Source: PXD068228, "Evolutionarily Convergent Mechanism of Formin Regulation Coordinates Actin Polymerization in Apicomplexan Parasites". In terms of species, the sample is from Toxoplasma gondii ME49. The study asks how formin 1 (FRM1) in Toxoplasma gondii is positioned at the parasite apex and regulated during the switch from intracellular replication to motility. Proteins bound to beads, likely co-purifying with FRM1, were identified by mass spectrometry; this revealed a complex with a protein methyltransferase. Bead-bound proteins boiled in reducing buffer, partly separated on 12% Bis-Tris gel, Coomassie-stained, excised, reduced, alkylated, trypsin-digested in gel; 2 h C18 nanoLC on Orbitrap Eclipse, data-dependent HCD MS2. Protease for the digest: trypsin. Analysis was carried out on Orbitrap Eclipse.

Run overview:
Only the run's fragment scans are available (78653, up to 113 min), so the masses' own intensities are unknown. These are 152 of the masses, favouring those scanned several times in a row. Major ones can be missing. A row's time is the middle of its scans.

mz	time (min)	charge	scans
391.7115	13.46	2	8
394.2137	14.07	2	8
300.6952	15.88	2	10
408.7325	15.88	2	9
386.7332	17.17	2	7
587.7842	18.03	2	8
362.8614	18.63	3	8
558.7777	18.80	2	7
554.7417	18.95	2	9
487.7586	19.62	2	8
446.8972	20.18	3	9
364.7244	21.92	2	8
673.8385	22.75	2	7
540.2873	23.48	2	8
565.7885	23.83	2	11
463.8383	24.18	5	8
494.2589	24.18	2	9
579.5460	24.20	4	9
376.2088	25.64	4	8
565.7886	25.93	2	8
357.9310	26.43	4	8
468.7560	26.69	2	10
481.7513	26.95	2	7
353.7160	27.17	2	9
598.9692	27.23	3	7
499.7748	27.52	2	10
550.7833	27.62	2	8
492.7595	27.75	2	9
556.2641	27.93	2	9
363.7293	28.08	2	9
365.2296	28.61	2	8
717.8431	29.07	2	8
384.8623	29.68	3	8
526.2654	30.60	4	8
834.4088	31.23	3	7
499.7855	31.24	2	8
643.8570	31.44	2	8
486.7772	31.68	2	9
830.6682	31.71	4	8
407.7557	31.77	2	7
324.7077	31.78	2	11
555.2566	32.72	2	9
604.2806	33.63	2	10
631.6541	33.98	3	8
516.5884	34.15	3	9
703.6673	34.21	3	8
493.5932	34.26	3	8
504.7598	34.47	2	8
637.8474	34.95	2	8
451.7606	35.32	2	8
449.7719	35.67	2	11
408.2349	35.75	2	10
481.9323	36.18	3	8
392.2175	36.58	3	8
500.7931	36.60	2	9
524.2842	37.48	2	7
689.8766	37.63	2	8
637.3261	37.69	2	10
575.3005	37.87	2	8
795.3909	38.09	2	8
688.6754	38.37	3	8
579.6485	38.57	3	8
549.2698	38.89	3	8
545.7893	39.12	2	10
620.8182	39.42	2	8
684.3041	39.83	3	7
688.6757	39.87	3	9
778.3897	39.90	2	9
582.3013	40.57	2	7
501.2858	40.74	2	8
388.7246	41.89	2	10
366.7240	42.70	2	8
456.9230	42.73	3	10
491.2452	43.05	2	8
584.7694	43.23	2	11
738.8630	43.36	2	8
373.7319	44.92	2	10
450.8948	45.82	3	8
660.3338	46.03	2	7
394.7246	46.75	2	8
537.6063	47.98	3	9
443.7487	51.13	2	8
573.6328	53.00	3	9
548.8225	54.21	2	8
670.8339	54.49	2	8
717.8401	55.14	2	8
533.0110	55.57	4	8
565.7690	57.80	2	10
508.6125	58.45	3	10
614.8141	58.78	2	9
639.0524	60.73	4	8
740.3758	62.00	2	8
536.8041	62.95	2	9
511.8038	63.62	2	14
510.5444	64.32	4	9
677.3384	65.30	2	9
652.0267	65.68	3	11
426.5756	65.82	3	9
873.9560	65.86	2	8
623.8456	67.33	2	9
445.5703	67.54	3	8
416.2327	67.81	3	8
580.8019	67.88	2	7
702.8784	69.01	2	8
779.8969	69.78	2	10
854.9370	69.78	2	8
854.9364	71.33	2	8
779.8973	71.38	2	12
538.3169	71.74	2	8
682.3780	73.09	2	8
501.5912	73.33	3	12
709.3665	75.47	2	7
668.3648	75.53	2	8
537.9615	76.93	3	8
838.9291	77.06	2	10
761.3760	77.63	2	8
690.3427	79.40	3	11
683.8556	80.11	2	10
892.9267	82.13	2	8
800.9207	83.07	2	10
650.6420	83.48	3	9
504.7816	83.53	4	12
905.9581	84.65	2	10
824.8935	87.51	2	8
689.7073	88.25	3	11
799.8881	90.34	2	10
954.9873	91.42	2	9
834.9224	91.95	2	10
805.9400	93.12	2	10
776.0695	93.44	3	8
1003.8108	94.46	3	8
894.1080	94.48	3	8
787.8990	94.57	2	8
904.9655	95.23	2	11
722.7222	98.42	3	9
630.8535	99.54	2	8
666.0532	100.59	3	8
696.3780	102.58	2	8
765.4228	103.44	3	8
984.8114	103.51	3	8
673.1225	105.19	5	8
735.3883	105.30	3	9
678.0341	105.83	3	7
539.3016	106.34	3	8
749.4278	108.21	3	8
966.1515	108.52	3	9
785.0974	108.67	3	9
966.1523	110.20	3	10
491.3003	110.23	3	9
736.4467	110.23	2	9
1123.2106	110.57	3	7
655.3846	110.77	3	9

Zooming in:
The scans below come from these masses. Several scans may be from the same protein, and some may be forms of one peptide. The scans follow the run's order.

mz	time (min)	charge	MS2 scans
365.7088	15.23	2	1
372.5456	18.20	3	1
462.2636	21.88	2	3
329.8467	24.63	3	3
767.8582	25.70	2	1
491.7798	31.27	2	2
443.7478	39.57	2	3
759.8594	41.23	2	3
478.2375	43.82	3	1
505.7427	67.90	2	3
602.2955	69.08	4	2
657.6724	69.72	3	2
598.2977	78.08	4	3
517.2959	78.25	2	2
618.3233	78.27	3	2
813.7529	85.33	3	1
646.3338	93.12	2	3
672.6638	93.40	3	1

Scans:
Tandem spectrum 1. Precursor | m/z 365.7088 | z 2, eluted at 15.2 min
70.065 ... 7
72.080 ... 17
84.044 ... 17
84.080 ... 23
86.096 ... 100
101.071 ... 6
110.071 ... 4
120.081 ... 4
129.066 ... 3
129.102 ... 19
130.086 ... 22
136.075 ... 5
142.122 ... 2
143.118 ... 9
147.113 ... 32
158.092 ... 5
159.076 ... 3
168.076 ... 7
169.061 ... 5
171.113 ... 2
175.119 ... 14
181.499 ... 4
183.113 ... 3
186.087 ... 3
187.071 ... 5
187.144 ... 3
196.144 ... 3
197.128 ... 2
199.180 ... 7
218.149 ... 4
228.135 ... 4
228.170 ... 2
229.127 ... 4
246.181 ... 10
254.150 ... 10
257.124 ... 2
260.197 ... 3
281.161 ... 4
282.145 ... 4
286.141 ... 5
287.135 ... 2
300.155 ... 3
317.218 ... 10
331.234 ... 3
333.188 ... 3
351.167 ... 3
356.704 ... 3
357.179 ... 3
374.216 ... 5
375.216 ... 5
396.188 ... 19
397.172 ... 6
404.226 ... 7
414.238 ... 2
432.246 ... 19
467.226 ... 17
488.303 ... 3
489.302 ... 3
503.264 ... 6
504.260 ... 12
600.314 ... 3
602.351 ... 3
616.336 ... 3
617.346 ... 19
Peak labels: 86.096 is immonium L/I, 147.113 is y1, 84.080 is immonium K-NH3, 130.086 is y1-NH3, 396.188 is b4-H2O, 432.246 is y4, 129.102 is y1-H2O, 72.080 is immonium V, 84.044 is immonium Q-NH3, 467.226 is b5-H2O, 246.181 is y2, 317.218 is y3, 143.118 is int(GI-CO), 168.076 is b2-H2O, 397.172 is b4-NH3, 101.071 is a1, 169.061 is b2-NH3, 158.092 is a2, 286.141 is int(GID), 187.071 is int(DA), 282.145 is b3-NH3, 281.161 is b3-H2O, 602.351 is y6, 300.155 is int(IDA), 357.179 is int(GIDA), 356.704 is parent-H2O++, 159.076 is int(DA-CO), 186.087 is b2, 171.113 is int(GI), 414.238 is y4-H2O, 228.170 is y2-H2O
Likeliest peptide: QGIDAVK
P(correct): 0.99
Protein: Eukaryotic translation initiation factor 2 subunit 1 (TGME49_313230, A0A125YGI3)

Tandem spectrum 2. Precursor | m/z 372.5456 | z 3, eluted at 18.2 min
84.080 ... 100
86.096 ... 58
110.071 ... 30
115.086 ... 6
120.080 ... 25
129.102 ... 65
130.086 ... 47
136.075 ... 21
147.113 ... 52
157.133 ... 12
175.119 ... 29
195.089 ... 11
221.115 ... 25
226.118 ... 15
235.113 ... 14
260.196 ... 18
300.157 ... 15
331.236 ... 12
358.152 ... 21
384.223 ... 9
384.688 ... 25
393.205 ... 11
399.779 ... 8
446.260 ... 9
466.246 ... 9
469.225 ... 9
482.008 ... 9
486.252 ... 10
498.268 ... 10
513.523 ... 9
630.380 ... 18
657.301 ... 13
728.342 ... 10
Peak labels: 84.080 is immonium K-NH3, 129.102 is y1-H2O, 86.096 is immonium L/I, 147.113 is y1, 130.086 is y1-NH3, 110.071 is immonium H, 384.688 is b7-NH3++, 136.075 is immonium Y, 358.152 is int(YGH), 630.380 is y6, 260.196 is y2, 300.157 is int(ALD), 235.113 is b4-NH3++, 331.236 is y3, 195.089 is int(GH), 393.205 is b7++, 469.225 is b4-NH3, 446.260 is y4, 384.223 is y7++
Likeliest peptide: KYGHALDALK
P(correct): 0.99
Protein: Eukaryotic translation initiation factor 2 subunit 1 (TGME49_313230, A0A125YGI3)

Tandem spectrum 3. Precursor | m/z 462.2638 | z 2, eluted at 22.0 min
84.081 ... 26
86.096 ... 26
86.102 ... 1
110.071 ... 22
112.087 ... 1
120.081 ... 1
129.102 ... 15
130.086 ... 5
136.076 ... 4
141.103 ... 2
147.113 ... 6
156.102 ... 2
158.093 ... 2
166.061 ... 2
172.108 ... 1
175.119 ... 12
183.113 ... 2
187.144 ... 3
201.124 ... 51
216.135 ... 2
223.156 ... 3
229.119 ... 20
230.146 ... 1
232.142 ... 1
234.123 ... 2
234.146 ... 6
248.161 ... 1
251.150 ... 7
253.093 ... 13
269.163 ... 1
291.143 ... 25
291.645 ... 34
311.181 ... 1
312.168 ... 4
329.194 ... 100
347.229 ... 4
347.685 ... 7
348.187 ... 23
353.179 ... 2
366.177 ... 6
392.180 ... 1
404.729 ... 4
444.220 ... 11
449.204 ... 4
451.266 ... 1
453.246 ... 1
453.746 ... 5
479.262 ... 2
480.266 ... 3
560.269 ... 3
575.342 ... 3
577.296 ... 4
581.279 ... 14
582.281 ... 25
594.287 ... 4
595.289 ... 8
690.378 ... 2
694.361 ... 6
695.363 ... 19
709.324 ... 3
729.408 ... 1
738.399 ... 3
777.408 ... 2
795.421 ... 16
Peak labels: 86.096 is immonium L/I, 84.081 is immonium K-NH3, 795.421 is y7, 129.102 is y1-H2O, 234.146 is y2, 147.113 is y1, 453.746 is parent-NH3++, 130.086 is y1-NH3, 347.229 is y3, 136.076 is immonium Y, 577.296 is b5, 738.399 is y6, 575.342 is y5, 560.269 is b5-NH3, 777.408 is b7, 690.378 is b6, 216.135 is y2-H2O
Likeliest peptide: KGYIDLSK
P(correct): 0.99
Protein: Eukaryotic translation initiation factor 2 subunit 1 (TGME49_313230, A0A125YGI3)

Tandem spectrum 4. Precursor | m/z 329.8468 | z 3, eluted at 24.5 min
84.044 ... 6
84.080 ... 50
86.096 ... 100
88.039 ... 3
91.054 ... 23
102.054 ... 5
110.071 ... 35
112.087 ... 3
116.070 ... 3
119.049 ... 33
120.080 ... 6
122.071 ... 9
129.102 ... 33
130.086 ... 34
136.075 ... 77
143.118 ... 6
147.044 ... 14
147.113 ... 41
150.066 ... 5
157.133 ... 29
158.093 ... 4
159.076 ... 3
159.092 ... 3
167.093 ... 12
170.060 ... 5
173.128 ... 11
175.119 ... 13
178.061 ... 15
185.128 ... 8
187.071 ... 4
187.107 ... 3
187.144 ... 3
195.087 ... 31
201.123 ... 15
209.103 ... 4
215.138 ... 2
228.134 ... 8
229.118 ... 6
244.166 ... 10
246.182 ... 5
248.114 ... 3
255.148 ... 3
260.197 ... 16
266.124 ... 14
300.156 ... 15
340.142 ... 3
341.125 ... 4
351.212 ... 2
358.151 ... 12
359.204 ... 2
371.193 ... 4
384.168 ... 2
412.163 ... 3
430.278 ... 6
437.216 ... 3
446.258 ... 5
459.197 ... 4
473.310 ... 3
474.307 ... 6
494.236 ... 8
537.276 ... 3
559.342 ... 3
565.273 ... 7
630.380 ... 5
Relative to scan 2, this peptide measures about 128.10 Da lighter. Recurring here: scan 2's y1, y2, y4 and y6.
Peak labels: 86.096 is immonium L/I, 136.075 is immonium Y, 84.080 is immonium K-NH3, 147.113 is y1, 110.071 is immonium H, 130.086 is y1-NH3, 129.102 is y1-H2O, 195.087 is int(GH), 157.133 is int(AL-CO), 260.197 is y2, 201.123 is int(LD-CO), 300.156 is int(ALD), 266.124 is int(GHA), 358.151 is b3, 167.093 is int(GH-CO), 185.128 is int(AL), 229.118 is int(LD), 630.380 is y6, 446.258 is y4, 187.071 is int(DA), 209.103 is int(HA), 371.193 is int(ALDA), 340.142 is b3-H2O, 159.076 is int(DA-CO), 437.216 is int(HALD), 559.342 is y5, 88.039 is immonium D
Likeliest peptide: YGHALDALK
P(correct): 0.99
Protein: Eukaryotic translation initiation factor 2 subunit 1 (TGME49_313230, A0A125YGI3)

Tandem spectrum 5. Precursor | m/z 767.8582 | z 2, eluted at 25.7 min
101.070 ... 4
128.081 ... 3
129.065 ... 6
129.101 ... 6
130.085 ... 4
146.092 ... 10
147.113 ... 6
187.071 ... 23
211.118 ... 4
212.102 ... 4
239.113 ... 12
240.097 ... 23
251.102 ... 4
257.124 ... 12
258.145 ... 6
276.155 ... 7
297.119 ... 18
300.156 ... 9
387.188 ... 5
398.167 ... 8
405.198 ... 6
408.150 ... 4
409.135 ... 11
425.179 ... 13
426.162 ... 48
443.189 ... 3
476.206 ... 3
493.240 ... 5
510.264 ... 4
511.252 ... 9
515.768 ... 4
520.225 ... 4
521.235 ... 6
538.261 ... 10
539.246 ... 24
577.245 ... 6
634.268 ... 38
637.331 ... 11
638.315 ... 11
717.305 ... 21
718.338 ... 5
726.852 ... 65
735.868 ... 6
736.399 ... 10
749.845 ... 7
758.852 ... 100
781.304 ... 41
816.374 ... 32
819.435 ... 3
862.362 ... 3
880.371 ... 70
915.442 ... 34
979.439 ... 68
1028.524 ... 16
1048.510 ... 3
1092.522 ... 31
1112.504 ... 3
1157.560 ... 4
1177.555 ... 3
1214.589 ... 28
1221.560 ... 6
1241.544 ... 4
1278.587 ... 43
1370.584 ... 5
Peak labels: 758.852 is parent-H2O++, 880.371 is y8, 979.439 is y9, 426.162 is b4-NH3, 1278.587 is y12, 781.304 is y7, 634.268 is y6, 915.442 is y9-CH4SO, 816.374 is y8-CH4SO, 1092.522 is y10, 1214.589 is y12-CH4SO, 539.246 is b5-NH3, 240.097 is b2-NH3, 187.071 is int(GE), 717.305 is y7-CH4SO, 297.119 is b3-NH3, 1028.524 is y10-CH4SO, 425.179 is b4-H2O, 239.113 is b2-H2O, 257.124 is b2, 637.331 is b6-H2O, 638.315 is b6-NH3, 736.399 is b7-H2O, 538.261 is b5-H2O, 300.156 is int(GEI), 276.155 is y2, 147.113 is y1, 405.198 is y3, 1221.560 is y11, 577.245 is y5, 258.145 is y2-H2O, 129.101 is y1-H2O, 387.188 is y3-H2O, 1370.584 is b13-H2O, 1241.544 is b12-H2O, 101.070 is a1, 130.085 is y1-NH3, 1157.560 is y11-CH4SO, 520.225 is y4, 443.189 is b4, 862.362 is y8-H2O, 1112.504 is b11-H2O
Likeliest peptide: QQGEIVVM(+15.99)GGDEEK
P(correct): 0.99
Protein: Eukaryotic translation initiation factor 2 subunit 1 (TGME49_313230, A0A125YGI3)

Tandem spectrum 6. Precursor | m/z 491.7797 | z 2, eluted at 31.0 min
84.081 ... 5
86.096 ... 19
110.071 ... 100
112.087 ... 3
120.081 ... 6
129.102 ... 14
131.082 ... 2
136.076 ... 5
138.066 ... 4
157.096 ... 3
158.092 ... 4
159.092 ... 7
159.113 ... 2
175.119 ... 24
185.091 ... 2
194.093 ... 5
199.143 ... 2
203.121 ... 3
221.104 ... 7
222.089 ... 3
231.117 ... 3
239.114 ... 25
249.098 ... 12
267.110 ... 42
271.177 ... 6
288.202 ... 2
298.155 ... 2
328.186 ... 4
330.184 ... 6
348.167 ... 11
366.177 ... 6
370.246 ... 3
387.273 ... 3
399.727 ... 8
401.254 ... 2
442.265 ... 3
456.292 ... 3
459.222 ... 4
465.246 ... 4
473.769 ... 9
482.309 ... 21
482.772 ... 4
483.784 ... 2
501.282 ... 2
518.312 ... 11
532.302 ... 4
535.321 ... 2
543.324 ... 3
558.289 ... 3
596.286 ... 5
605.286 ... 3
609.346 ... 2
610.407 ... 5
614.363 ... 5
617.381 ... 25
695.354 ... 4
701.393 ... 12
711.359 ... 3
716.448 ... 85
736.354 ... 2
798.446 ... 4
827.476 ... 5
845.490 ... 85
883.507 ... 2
Peak labels: 110.071 is immonium H, 716.448 is y6, 845.490 is y7, 267.110 is b2, 239.114 is a2, 617.381 is y5, 175.119 is y1, 86.096 is immonium L/I, 249.098 is b2-H2O, 348.167 is b3-H2O, 518.312 is y4, 330.184 is int(VVM), 366.177 is b3, 271.177 is y2-NH3, 827.476 is y7-H2O, 596.286 is b5, 482.772 is parent-H2O++, 465.246 is b4, 328.186 is int(EVV), 158.092 is y1-NH3, 695.354 is b6, 387.273 is y3, 370.246 is y3-NH3, 203.121 is int(VM-CO), 112.087 is immonium R-NH3, 231.117 is int(VM), 288.202 is y2, 501.282 is y4-NH3, 199.143 is int(VV)
Likeliest peptide: HEVVMVLR
P(correct): 0.99
Protein: Eukaryotic translation initiation factor 2 subunit 1 (TGME49_313230, A0A125YGI3)

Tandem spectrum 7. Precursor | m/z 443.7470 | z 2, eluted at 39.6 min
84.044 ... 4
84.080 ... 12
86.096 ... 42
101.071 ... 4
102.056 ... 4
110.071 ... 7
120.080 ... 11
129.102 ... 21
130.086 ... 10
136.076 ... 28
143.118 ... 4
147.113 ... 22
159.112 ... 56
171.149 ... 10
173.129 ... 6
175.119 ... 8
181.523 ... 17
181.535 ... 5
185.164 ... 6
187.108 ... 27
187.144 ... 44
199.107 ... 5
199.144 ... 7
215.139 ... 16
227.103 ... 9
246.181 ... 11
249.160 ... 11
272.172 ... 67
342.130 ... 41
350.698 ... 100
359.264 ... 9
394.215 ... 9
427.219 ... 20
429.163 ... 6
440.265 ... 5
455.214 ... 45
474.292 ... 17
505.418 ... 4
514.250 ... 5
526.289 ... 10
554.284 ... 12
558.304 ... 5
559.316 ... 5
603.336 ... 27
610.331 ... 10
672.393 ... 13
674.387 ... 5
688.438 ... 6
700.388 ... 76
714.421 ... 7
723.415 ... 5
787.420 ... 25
Peak labels: 350.698 is y6++, 700.388 is y6, 159.112 is a2, 455.214 is int(PEDI), 86.096 is immonium L/I, 342.130 is int(PED), 603.336 is y5, 187.108 is b2, 787.420 is y7, 147.113 is y1, 129.102 is y1-H2O, 474.292 is y4, 84.080 is immonium K-NH3, 554.284 is int(PEDIV), 246.181 is y2, 130.086 is y1-NH3, 227.103 is int(PE), 359.264 is y3, 394.215 is y7++, 429.163 is int(SPED), 199.107 is int(PE-CO), 102.056 is immonium E, 84.044 is immonium E-H2O
Likeliest peptide: VSPEDIVK
P(correct): 0.99
Protein: Eukaryotic translation initiation factor 2 subunit 1 (TGME49_313230, A0A125YGI3)

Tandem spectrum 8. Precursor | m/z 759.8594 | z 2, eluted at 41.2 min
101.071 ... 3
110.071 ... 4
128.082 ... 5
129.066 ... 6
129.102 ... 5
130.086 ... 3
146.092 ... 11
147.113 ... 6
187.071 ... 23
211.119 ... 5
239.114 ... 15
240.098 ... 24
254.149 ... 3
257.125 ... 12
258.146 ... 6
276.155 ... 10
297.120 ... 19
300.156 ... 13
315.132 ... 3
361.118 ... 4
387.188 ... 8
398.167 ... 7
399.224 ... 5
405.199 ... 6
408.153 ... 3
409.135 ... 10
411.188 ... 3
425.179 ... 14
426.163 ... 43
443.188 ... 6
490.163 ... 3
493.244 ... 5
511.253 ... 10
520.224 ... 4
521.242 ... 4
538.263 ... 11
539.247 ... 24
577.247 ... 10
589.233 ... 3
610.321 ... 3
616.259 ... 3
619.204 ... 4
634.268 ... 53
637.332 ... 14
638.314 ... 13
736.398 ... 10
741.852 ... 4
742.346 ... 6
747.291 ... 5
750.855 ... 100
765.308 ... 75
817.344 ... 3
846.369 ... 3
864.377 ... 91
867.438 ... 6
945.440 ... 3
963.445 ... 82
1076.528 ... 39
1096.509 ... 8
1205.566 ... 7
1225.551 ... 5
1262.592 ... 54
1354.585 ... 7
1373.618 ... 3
Relative to scan 5, this peptide measures about 16.00 Da lighter. The peaks in common include that scan's b2, b4, y1, y2, y3, y4, y5 and y6. Moved by the same mass: that scan's y7 to 765.308, y8 to 864.377, y9 to 963.445, y10 to 1076.528, y11 to 1205.566.
Peak labels: 750.855 is parent-H2O++, 864.377 is y8, 963.445 is y9, 765.308 is y7, 1262.592 is y12, 634.268 is y6, 426.163 is b4-NH3, 1076.528 is y10, 539.247 is b5-NH3, 240.098 is b2-NH3, 187.071 is int(GE), 297.120 is b3-NH3, 239.114 is b2-H2O, 425.179 is b4-H2O, 637.332 is b6-H2O, 638.314 is b6-NH3, 300.156 is int(GEI), 257.125 is b2, 538.263 is b5-H2O, 577.247 is y5, 736.398 is b7-H2O, 276.155 is y2, 387.188 is y3-H2O, 1096.509 is b11-H2O, 1205.566 is y11, 1354.585 is b13-H2O, 405.199 is y3, 147.113 is y1, 867.438 is b8-H2O, 443.188 is b4, 258.146 is y2-H2O, 1225.551 is b12-H2O, 129.102 is y1-H2O, 399.224 is int(GEIV), 747.291 is y7-H2O, 361.118 is int(MGGD), 520.224 is y4, 1373.618 is y13-NH3, 315.132 is int(QGE), 101.071 is a1, 616.259 is y6-H2O, 945.440 is y9-H2O, 130.086 is y1-NH3, 846.369 is y8-H2O
Likeliest peptide: QQGEIVVMGGDEEK
P(correct): 0.99
Protein: Eukaryotic translation initiation factor 2 subunit 1 (TGME49_313230, A0A125YGI3)

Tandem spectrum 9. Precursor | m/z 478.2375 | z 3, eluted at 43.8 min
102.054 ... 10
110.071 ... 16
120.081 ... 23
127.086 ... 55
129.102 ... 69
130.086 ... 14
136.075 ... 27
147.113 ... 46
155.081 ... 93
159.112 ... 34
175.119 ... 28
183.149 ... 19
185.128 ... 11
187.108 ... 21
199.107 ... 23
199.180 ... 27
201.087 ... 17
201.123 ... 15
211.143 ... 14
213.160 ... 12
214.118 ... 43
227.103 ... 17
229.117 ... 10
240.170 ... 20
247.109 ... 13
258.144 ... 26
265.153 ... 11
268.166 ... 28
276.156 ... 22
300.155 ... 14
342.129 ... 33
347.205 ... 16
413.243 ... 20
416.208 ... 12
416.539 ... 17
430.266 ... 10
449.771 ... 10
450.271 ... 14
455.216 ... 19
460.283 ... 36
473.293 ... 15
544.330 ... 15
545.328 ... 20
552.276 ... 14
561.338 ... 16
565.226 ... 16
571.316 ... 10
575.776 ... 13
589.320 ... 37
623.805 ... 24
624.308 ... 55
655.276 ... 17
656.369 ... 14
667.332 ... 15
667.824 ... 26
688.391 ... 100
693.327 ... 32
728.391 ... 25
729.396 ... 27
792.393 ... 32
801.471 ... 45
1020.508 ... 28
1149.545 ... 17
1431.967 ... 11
Against scan 7, this peptide measures about 546.21 Da heavier. Shared peaks include scan 7's b2 and y1. Moved by the same mass, divided by the ion's charge: that scan's y2 to 792.393 (y6 here), y4 to 1020.508 (y8 here), y5 to 1149.545 (y9 here), y6++ to 623.805 (y10++ here).
Peak labels: 129.102 is y1-H2O, 147.113 is y1, 159.112 is a2, 342.129 is int(PED), 792.393 is y6, 693.327 is y5, 1020.508 is y8, 258.144 is y2-H2O, 623.805 is y10++, 276.156 is y2, 187.108 is b2, 455.216 is int(PEDI), 1149.545 is y9, 416.539 is y10+++ isotope, 565.226 is y4, 130.086 is y1-NH3, 416.208 is y10+++, 102.054 is immonium E
Likeliest peptide: VSPEDIVKC(+57.02)EEK
P(correct): 0.99
Protein: Eukaryotic translation initiation factor 2 subunit 1 (TGME49_313230, A0A125YGI3)
Likely co-fragmented peptide: GPIVEALEK (2+), giving 155.081 is b2, 268.166 is b3, 589.320 is y5, 688.391 is y6, 801.471 is y7

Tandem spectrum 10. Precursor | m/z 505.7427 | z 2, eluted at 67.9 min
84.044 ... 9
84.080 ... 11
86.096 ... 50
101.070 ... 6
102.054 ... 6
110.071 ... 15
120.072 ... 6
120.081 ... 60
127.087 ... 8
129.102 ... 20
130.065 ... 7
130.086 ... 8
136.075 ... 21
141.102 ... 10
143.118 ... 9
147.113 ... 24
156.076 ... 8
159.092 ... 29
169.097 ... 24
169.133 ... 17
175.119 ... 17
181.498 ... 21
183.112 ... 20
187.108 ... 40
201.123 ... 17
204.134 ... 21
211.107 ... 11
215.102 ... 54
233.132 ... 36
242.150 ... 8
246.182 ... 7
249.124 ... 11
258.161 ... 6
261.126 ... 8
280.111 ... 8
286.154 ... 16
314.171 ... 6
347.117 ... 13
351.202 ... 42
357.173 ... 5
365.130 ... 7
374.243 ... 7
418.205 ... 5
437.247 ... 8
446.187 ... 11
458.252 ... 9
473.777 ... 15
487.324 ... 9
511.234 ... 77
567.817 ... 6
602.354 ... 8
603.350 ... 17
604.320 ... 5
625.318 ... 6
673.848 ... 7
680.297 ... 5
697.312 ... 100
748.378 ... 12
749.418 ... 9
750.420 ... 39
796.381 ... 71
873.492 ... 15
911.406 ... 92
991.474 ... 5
Peak labels: 697.312 is y5, 911.406 is y7, 511.234 is y4, 796.381 is y6, 120.081 is immonium F, 215.102 is b2, 351.202 is y3, 187.108 is a2, 159.092 is immonium W, 147.113 is y1, 204.134 is y2, 129.102 is y1-H2O, 286.154 is int(VW), 347.117 is int(WC(+57.02)), 446.187 is int(VWC(+57.02)), 84.080 is immonium K-NH3, 130.086 is y1-NH3, 365.130 is int(C(+57.02)FG), 314.171 is b3, 258.161 is int(VW-CO)
Likeliest peptide: VDVWC(+57.02)FGK
P(correct): 0.99
Protein: Eukaryotic translation initiation factor 2 subunit 1 (TGME49_313230, A0A125YGI3)

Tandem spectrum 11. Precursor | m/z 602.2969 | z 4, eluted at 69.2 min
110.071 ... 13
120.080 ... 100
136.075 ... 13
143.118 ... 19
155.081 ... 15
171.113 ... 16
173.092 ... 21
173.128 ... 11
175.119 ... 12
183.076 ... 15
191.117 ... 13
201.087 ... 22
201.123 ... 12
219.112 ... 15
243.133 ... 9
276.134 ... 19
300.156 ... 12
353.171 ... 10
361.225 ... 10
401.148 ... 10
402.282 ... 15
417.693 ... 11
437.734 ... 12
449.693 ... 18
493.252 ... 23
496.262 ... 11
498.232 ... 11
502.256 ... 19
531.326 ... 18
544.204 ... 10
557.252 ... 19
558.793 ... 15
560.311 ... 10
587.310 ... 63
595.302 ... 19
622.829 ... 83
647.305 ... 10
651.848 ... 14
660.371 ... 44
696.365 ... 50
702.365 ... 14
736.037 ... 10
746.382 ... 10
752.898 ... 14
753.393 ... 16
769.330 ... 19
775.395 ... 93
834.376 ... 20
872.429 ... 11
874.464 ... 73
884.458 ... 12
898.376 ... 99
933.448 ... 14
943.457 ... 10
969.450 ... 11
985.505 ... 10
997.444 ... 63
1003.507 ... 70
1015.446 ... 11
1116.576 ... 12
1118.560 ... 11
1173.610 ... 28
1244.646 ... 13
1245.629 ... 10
Peak labels: 120.080 is immonium F, 898.376 is b8-H2O, 775.395 is y6, 622.829 is y11++, 874.464 is y7, 1003.507 is y8, 587.310 is y10++, 997.444 is b9-H2O, 696.365 is y12++, 660.371 is y5, 1173.610 is y10, 493.252 is y8-H2O++, 201.087 is b2, 173.092 is a2, 769.330 is b7-H2O, 276.134 is int(FAG), 143.118 is int(GL-CO), 557.252 is b5-H2O, 502.256 is y8++, 449.693 is b8-H2O++, 531.326 is y4, 171.113 is int(GL), 402.282 is y3, 183.076 is b2-H2O, 219.112 is int(FA), 558.793 is y9++, 191.117 is int(FA-CO), 1244.646 is y11, 437.734 is y7++, 300.156 is int(GLE), 1015.446 is b9, 498.232 is int(RPDE), 736.037 is y19+++, 401.148 is b4-H2O, 985.505 is y8-H2O, 243.133 is int(LE)
Likeliest peptide: EAAM(+15.99)RPDEVFAGLEVDEEVRK
P(correct): 0.99
Protein: Eukaryotic translation initiation factor 2 subunit 1 (TGME49_313230, A0A125YGI3)

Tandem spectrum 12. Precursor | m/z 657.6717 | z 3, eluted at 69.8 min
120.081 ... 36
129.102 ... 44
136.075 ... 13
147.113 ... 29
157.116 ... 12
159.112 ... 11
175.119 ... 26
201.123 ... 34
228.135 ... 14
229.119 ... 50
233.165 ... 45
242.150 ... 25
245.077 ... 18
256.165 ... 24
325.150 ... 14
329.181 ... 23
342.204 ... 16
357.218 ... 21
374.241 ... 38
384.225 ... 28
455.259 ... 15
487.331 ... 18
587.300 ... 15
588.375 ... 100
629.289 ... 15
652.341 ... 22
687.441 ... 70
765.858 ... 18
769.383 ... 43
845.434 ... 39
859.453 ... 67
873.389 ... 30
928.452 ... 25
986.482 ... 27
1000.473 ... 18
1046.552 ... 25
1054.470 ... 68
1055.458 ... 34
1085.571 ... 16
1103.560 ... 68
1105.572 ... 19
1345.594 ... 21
Peak labels: 588.375 is y5, 687.441 is y6, 1103.560 is y10, 129.102 is y1-H2O, 769.383 is b8, 374.241 is y3, 147.113 is y1, 384.225 is b4, 1046.552 is y9, 256.165 is b3, 329.181 is int(TIN), 357.218 is y3-NH3, 487.331 is y4, 455.259 is b5
Likeliest peptide: AALQAGQEVGDDEVTINIK
P(correct): 0.99
Protein: Eukaryotic translation initiation factor 2 subunit 1 (TGME49_313230, A0A125YGI3)

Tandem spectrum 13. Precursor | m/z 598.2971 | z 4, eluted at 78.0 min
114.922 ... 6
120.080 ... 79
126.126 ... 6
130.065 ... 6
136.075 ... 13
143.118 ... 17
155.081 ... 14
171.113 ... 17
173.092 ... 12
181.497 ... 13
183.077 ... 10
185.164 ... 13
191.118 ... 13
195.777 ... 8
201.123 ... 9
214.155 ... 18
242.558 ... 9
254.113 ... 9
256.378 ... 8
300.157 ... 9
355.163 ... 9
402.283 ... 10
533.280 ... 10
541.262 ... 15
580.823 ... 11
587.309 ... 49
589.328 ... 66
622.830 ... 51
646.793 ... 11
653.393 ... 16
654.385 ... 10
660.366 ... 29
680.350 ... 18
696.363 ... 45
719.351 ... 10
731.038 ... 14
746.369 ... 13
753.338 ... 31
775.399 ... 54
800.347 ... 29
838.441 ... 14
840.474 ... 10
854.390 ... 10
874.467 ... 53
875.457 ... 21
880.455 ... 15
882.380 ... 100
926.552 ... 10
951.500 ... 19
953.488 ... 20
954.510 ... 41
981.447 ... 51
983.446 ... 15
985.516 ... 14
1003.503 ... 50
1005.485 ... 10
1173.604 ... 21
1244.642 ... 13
Against scan 11, this peptide measures about 16.00 Da lighter. Recurring here: scan 11's y6, y7, y8, y10, y10++, y11, y11++ and y12++.
Peak labels: 882.380 is b8-H2O, 120.080 is immonium F, 775.399 is y6, 874.467 is y7, 622.830 is y11++, 981.447 is b9-H2O, 1003.503 is y8, 587.309 is y10++, 696.363 is y12++, 753.338 is b7-H2O, 660.366 is y5, 1173.604 is y10, 143.118 is int(GL-CO), 171.113 is int(GL), 541.262 is b5-H2O, 985.516 is y17-H2O++, 1244.642 is y11, 173.092 is a2, 402.283 is y3, 183.077 is b2-H2O, 254.113 is b3-H2O, 300.157 is int(GLE)
Likeliest peptide: EAAMRPDEVFAGLEVDEEVRK
P(correct): 0.90
Protein: Eukaryotic translation initiation factor 2 subunit 1 (TGME49_313230, A0A125YGI3)

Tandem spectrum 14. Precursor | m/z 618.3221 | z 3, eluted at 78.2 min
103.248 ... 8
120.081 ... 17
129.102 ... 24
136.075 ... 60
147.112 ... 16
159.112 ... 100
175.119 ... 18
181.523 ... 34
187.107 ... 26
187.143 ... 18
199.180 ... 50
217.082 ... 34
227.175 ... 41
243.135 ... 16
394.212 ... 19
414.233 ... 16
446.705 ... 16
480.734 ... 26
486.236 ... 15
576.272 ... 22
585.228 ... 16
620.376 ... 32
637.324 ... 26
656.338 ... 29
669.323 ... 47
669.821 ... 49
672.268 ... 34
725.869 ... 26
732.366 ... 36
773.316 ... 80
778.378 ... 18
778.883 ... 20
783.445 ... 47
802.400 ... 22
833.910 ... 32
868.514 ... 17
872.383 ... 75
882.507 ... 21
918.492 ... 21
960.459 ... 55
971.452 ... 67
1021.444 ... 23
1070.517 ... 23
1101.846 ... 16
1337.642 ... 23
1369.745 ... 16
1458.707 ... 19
Peak labels: 773.316 is y6, 872.383 is y7, 971.452 is y8, 136.075 is immonium Y, 199.180 is a2, 783.445 is b7, 227.175 is b2, 672.268 is y5, 620.376 is b6, 129.102 is y1-H2O, 1070.517 is y9, 882.507 is b8, 778.883 is y13++ isotope, 1458.707 is y12, 394.212 is int(APPQ), 778.378 is y13++, 585.228 is y4, 147.112 is y1, 486.236 is y8++
Likeliest peptide: LIAPPQYVVVTSC(+57.02)YDK
P(correct): 0.99
Protein: Eukaryotic translation initiation factor 2 subunit 1 (TGME49_313230, A0A125YGI3)

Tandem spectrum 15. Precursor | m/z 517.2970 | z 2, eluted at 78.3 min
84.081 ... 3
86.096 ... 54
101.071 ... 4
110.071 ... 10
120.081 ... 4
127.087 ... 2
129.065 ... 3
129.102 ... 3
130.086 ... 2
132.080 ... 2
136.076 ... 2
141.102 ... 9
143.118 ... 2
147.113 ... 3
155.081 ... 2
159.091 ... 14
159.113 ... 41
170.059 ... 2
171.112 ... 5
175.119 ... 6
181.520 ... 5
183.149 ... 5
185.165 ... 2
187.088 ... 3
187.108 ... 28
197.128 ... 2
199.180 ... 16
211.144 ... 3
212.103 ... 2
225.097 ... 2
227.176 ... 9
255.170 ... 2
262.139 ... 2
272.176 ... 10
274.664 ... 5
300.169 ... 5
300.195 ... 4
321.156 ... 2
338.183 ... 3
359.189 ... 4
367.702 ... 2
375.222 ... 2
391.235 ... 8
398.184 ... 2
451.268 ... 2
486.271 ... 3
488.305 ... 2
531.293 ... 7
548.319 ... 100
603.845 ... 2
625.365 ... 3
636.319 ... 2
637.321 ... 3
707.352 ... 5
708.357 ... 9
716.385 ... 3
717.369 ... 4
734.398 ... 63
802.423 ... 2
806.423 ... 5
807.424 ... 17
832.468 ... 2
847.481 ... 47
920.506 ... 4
Peak labels: 548.319 is y4, 734.398 is y5, 86.096 is immonium L/I, 847.481 is y6, 159.113 is a2, 187.108 is b2, 159.091 is immonium W, 272.176 is int(IW-CO), 531.293 is y4-NH3, 175.119 is y1, 274.664 is y4++, 300.169 is int(IW), 183.149 is int(PL-CO), 300.195 is b3, 359.189 is y5-NH3++, 717.369 is y5-NH3, 486.271 is b4, 338.183 is y2, 211.144 is int(PL), 451.268 is y3, 367.702 is y5++, 321.156 is y2-NH3, 136.076 is immonium Y
Likeliest peptide: SVIWPLYR
P(correct): 0.99
Protein: Eukaryotic translation initiation factor 2 subunit 1 (TGME49_313230, A0A125YGI3)

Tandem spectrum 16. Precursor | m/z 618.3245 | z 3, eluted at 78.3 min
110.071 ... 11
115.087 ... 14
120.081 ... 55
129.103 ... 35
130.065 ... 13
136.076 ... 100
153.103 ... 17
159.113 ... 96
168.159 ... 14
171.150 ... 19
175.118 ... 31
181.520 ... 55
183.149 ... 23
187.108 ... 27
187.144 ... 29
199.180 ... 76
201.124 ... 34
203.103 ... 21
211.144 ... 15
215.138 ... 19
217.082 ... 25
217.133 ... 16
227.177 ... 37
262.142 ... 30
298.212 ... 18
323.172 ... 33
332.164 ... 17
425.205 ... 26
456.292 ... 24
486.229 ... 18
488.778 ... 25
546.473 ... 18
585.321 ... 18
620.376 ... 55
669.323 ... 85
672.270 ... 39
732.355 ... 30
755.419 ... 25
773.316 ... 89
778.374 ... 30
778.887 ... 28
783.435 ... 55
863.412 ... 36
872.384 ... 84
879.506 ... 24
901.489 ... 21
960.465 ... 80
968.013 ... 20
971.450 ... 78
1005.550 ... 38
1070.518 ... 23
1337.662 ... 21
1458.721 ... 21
The same precursor as scan 14 and at about the same time. Recurring here: scan 14's y5, y6, y7, y8, y8++, y9, y12 and y13++.
Peak labels: 136.076 is immonium Y, 773.316 is y6, 872.384 is y7, 971.450 is y8, 199.180 is a2, 620.376 is b6, 783.435 is b7, 672.270 is y5, 227.177 is b2, 129.103 is y1-H2O, 201.124 is int(VT), 323.172 is int(PPQ), 778.374 is y13++, 262.142 is y2, 425.205 is y3, 1070.518 is y9, 1458.721 is y12, 486.229 is y8++, 298.212 is b3
Likeliest peptide: LIAPPQYVVVTSC(+57.02)YDK
P(correct): 0.99
Protein: Eukaryotic translation initiation factor 2 subunit 1 (TGME49_313230, A0A125YGI3)

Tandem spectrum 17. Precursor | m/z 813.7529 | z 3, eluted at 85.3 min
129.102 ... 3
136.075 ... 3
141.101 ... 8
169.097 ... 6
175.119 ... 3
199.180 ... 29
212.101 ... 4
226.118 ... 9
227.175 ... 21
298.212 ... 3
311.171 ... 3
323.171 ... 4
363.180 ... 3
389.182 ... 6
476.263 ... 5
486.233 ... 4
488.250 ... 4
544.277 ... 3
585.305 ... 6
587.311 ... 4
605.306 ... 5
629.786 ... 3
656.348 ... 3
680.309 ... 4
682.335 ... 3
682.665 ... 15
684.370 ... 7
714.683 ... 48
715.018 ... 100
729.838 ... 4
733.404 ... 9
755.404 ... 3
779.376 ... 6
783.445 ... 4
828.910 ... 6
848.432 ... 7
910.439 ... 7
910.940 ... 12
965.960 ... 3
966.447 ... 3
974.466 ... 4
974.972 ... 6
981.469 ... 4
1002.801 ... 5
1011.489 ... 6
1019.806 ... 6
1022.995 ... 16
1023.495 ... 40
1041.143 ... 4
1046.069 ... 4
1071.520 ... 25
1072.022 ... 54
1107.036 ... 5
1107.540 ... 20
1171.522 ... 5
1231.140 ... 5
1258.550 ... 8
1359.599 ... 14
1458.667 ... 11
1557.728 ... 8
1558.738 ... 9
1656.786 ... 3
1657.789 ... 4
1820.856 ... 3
Compared with scan 16, the neutral mass is about 586.29 Da heavier. Recurring here: scan 16's b2, b3 and b7. Moved by the same mass: that scan's y2 to 848.432 (y7 here), y3 to 1011.489 (y8 here), y5 to 1258.550 (y10 here), y6 to 1359.599 (y11 here), y7 to 1458.667 (y12 here).
Peak labels: 715.018 is y18+++ isotope, 1072.022 is y18++ isotope, 714.683 is y18+++, 199.180 is a2, 1071.520 is y18++, 227.175 is b2, 1022.995 is y17++, 1359.599 is y11, 910.940 is y15++ isotope, 1458.667 is y12, 1558.738 is y13 isotope, 733.404 is y6, 1557.728 is y13, 1258.550 is y10, 684.370 is int(PPQYVV), 848.432 is y7, 910.439 is y15++, 585.305 is int(PPQYV), 1011.489 is y8, 974.972 is y16++ isotope, 389.182 is int(PQY), 828.910 is y14++, 779.376 is y13++, 1171.522 is y9, 605.306 is y5, 1107.036 is y19++, 476.263 is y4, 488.250 is int(PQYV), 783.445 is b7, 974.466 is y16++, 680.309 is y11++, 323.171 is int(PPQ), 486.233 is int(PPQY), 729.838 is y12++, 298.212 is b3, 965.960 is y16-NH3++, 629.786 is y10++, 136.075 is immonium Y, 175.119 is y1, 363.180 is y3
Likeliest peptide: LIAPPQYVVVTSC(+57.02)YDKELGMR
P(correct): 0.99
Protein: Eukaryotic translation initiation factor 2 subunit 1 (TGME49_313230, A0A125YGI3)

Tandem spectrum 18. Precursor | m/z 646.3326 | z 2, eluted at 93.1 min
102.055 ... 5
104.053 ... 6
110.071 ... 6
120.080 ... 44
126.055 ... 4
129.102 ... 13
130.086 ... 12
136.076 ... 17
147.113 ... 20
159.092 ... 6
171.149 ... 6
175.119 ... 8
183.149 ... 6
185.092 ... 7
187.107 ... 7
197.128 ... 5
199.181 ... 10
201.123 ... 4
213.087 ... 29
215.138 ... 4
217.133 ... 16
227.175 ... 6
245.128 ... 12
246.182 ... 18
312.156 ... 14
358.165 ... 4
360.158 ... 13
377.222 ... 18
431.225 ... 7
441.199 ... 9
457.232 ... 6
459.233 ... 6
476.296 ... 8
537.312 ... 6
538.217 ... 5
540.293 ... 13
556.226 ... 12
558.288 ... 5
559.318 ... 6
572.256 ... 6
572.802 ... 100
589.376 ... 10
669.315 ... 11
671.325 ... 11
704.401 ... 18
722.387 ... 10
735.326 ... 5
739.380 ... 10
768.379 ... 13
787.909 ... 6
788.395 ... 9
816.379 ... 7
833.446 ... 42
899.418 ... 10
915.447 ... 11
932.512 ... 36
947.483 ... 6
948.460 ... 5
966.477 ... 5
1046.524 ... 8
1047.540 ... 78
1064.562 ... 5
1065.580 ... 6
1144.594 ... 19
Peak labels: 572.802 is y10++, 1047.540 is y9, 120.080 is immonium F, 833.446 is y7, 932.512 is y8, 213.087 is int(PD), 147.113 is y1, 1144.594 is y10, 704.401 is y6, 246.182 is y2, 377.222 is y3, 217.133 is a2, 312.156 is int(PDV), 360.158 is b3, 129.102 is y1-H2O, 245.128 is b2, 556.226 is int(PDVED), 130.086 is y1-NH3, 669.315 is int(PDVEDL), 915.447 is b8, 589.376 is y5, 441.199 is int(PDVE), 476.296 is y4, 185.092 is int(PD-CO), 816.379 is b7, 457.232 is int(VEDL), 104.053 is immonium M, 102.055 is immonium E
Likeliest peptide: FPDVEDLVMVK
P(correct): 0.99
Protein: Eukaryotic translation initiation factor 2 subunit 1 (TGME49_313230, A0A125YGI3)

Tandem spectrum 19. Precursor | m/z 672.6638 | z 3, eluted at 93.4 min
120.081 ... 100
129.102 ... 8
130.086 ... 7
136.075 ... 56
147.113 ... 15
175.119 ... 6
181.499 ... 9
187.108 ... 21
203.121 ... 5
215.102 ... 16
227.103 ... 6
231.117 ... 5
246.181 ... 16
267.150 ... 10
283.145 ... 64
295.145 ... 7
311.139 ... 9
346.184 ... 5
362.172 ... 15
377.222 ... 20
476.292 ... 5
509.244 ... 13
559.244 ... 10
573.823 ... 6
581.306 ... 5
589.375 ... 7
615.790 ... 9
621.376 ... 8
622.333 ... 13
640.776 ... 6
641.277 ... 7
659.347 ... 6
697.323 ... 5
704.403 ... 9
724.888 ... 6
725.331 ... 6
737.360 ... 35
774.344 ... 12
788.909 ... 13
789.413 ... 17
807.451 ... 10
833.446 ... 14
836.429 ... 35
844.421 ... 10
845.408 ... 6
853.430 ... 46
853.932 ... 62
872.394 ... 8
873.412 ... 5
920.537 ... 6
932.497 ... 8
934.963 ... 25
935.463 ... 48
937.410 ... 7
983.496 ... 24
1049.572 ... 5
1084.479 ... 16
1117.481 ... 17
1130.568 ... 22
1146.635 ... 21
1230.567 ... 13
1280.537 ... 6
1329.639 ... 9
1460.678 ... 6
Against scan 18, the neutral mass is about 724.32 Da heavier. Recurring here: scan 18's y1, y2, y3, y4, y5, y6 and y7. Shifted by that mass, divided by the ion's charge: scan 18's b3 to 1084.479 (b8 here), y10++ to 934.963 (y15++ here).
Peak labels: 120.081 is immonium F, 283.145 is a2, 853.932 is y14++ isotope, 136.075 is immonium Y, 935.463 is y15++ isotope, 853.430 is y14++, 934.963 is y15++, 187.108 is int(DV-CO), 377.222 is y3, 789.413 is y13++ isotope, 215.102 is int(DV), 246.181 is y2, 1084.479 is b8, 147.113 is y1, 833.446 is y7, 788.909 is y13++, 844.421 is y14-H2O++, 311.139 is b2, 704.403 is y6, 129.102 is y1-H2O, 872.394 is b6, 589.375 is y5, 130.086 is y1-NH3, 725.331 is b5, 203.121 is int(VM-CO), 231.117 is int(VM), 476.292 is y4
Likeliest peptide: FYEERFPDVEDLVMVK
P(correct): 0.99
Protein: Eukaryotic translation initiation factor 2 subunit 1 (TGME49_313230, A0A125YGI3)
Likely co-fragmented peptide: QAPELWAYVLR (2+), giving 175.119 is y1, 621.376 is y5, 807.451 is y6, 920.537 is y7, 1146.635 is y9

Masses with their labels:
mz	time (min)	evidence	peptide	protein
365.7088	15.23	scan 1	QGIDAVK	Eukaryotic translation initiation factor 2 subunit 1 (A0A125YGI3)
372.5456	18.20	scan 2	KYGHALDALK	Eukaryotic translation initiation factor 2 subunit 1 (A0A125YGI3)
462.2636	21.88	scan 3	KGYIDLSK	Eukaryotic translation initiation factor 2 subunit 1 (A0A125YGI3)
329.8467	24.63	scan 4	YGHALDALK	Eukaryotic translation initiation factor 2 subunit 1 (A0A125YGI3)
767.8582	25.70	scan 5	QQGEIVVM(+15.99)GGDEEK	Eukaryotic translation initiation factor 2 subunit 1 (A0A125YGI3)
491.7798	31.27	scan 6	HEVVMVLR	Eukaryotic translation initiation factor 2 subunit 1 (A0A125YGI3)
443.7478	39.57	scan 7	VSPEDIVK	Eukaryotic translation initiation factor 2 subunit 1 (A0A125YGI3)
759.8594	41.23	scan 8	QQGEIVVMGGDEEK	Eukaryotic translation initiation factor 2 subunit 1 (A0A125YGI3)
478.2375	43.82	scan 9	VSPEDIVKC(+57.02)EEK	Eukaryotic translation initiation factor 2 subunit 1 (A0A125YGI3)
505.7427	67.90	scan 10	VDVWC(+57.02)FGK	Eukaryotic translation initiation factor 2 subunit 1 (A0A125YGI3)
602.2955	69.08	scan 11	EAAM(+15.99)RPDEVFAGLEVDEEVRK	Eukaryotic translation initiation factor 2 subunit 1 (A0A125YGI3)
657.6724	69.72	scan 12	AALQAGQEVGDDEVTINIK	Eukaryotic translation initiation factor 2 subunit 1 (A0A125YGI3)
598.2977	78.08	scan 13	EAAMRPDEVFAGLEVDEEVRK	Eukaryotic translation initiation factor 2 subunit 1 (A0A125YGI3)
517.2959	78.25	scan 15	SVIWPLYR	Eukaryotic translation initiation factor 2 subunit 1 (A0A125YGI3)
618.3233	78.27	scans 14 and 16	LIAPPQYVVVTSC(+57.02)YDK	Eukaryotic translation initiation factor 2 subunit 1 (A0A125YGI3)
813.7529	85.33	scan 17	LIAPPQYVVVTSC(+57.02)YDKELGMR	Eukaryotic translation initiation factor 2 subunit 1 (A0A125YGI3)
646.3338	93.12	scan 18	FPDVEDLVMVK	Eukaryotic translation initiation factor 2 subunit 1 (A0A125YGI3)
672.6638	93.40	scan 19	FYEERFPDVEDLVMVK	Eukaryotic translation initiation factor 2 subunit 1 (A0A125YGI3)

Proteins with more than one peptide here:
- Scans 1, 2, 3, 4, 5, 6, 7, 8, 9, 10, 11, 12, 13, 14, 15, 16, 17, 18 and 19: 16 peptides of Eukaryotic translation initiation factor 2 subunit 1 (TGME49_313230, A0A125YGI3). These scans cover residues 27-42, 87-94, 99-106, 109-120, 148-186, 207-261 and 284-297 of its 347 residues.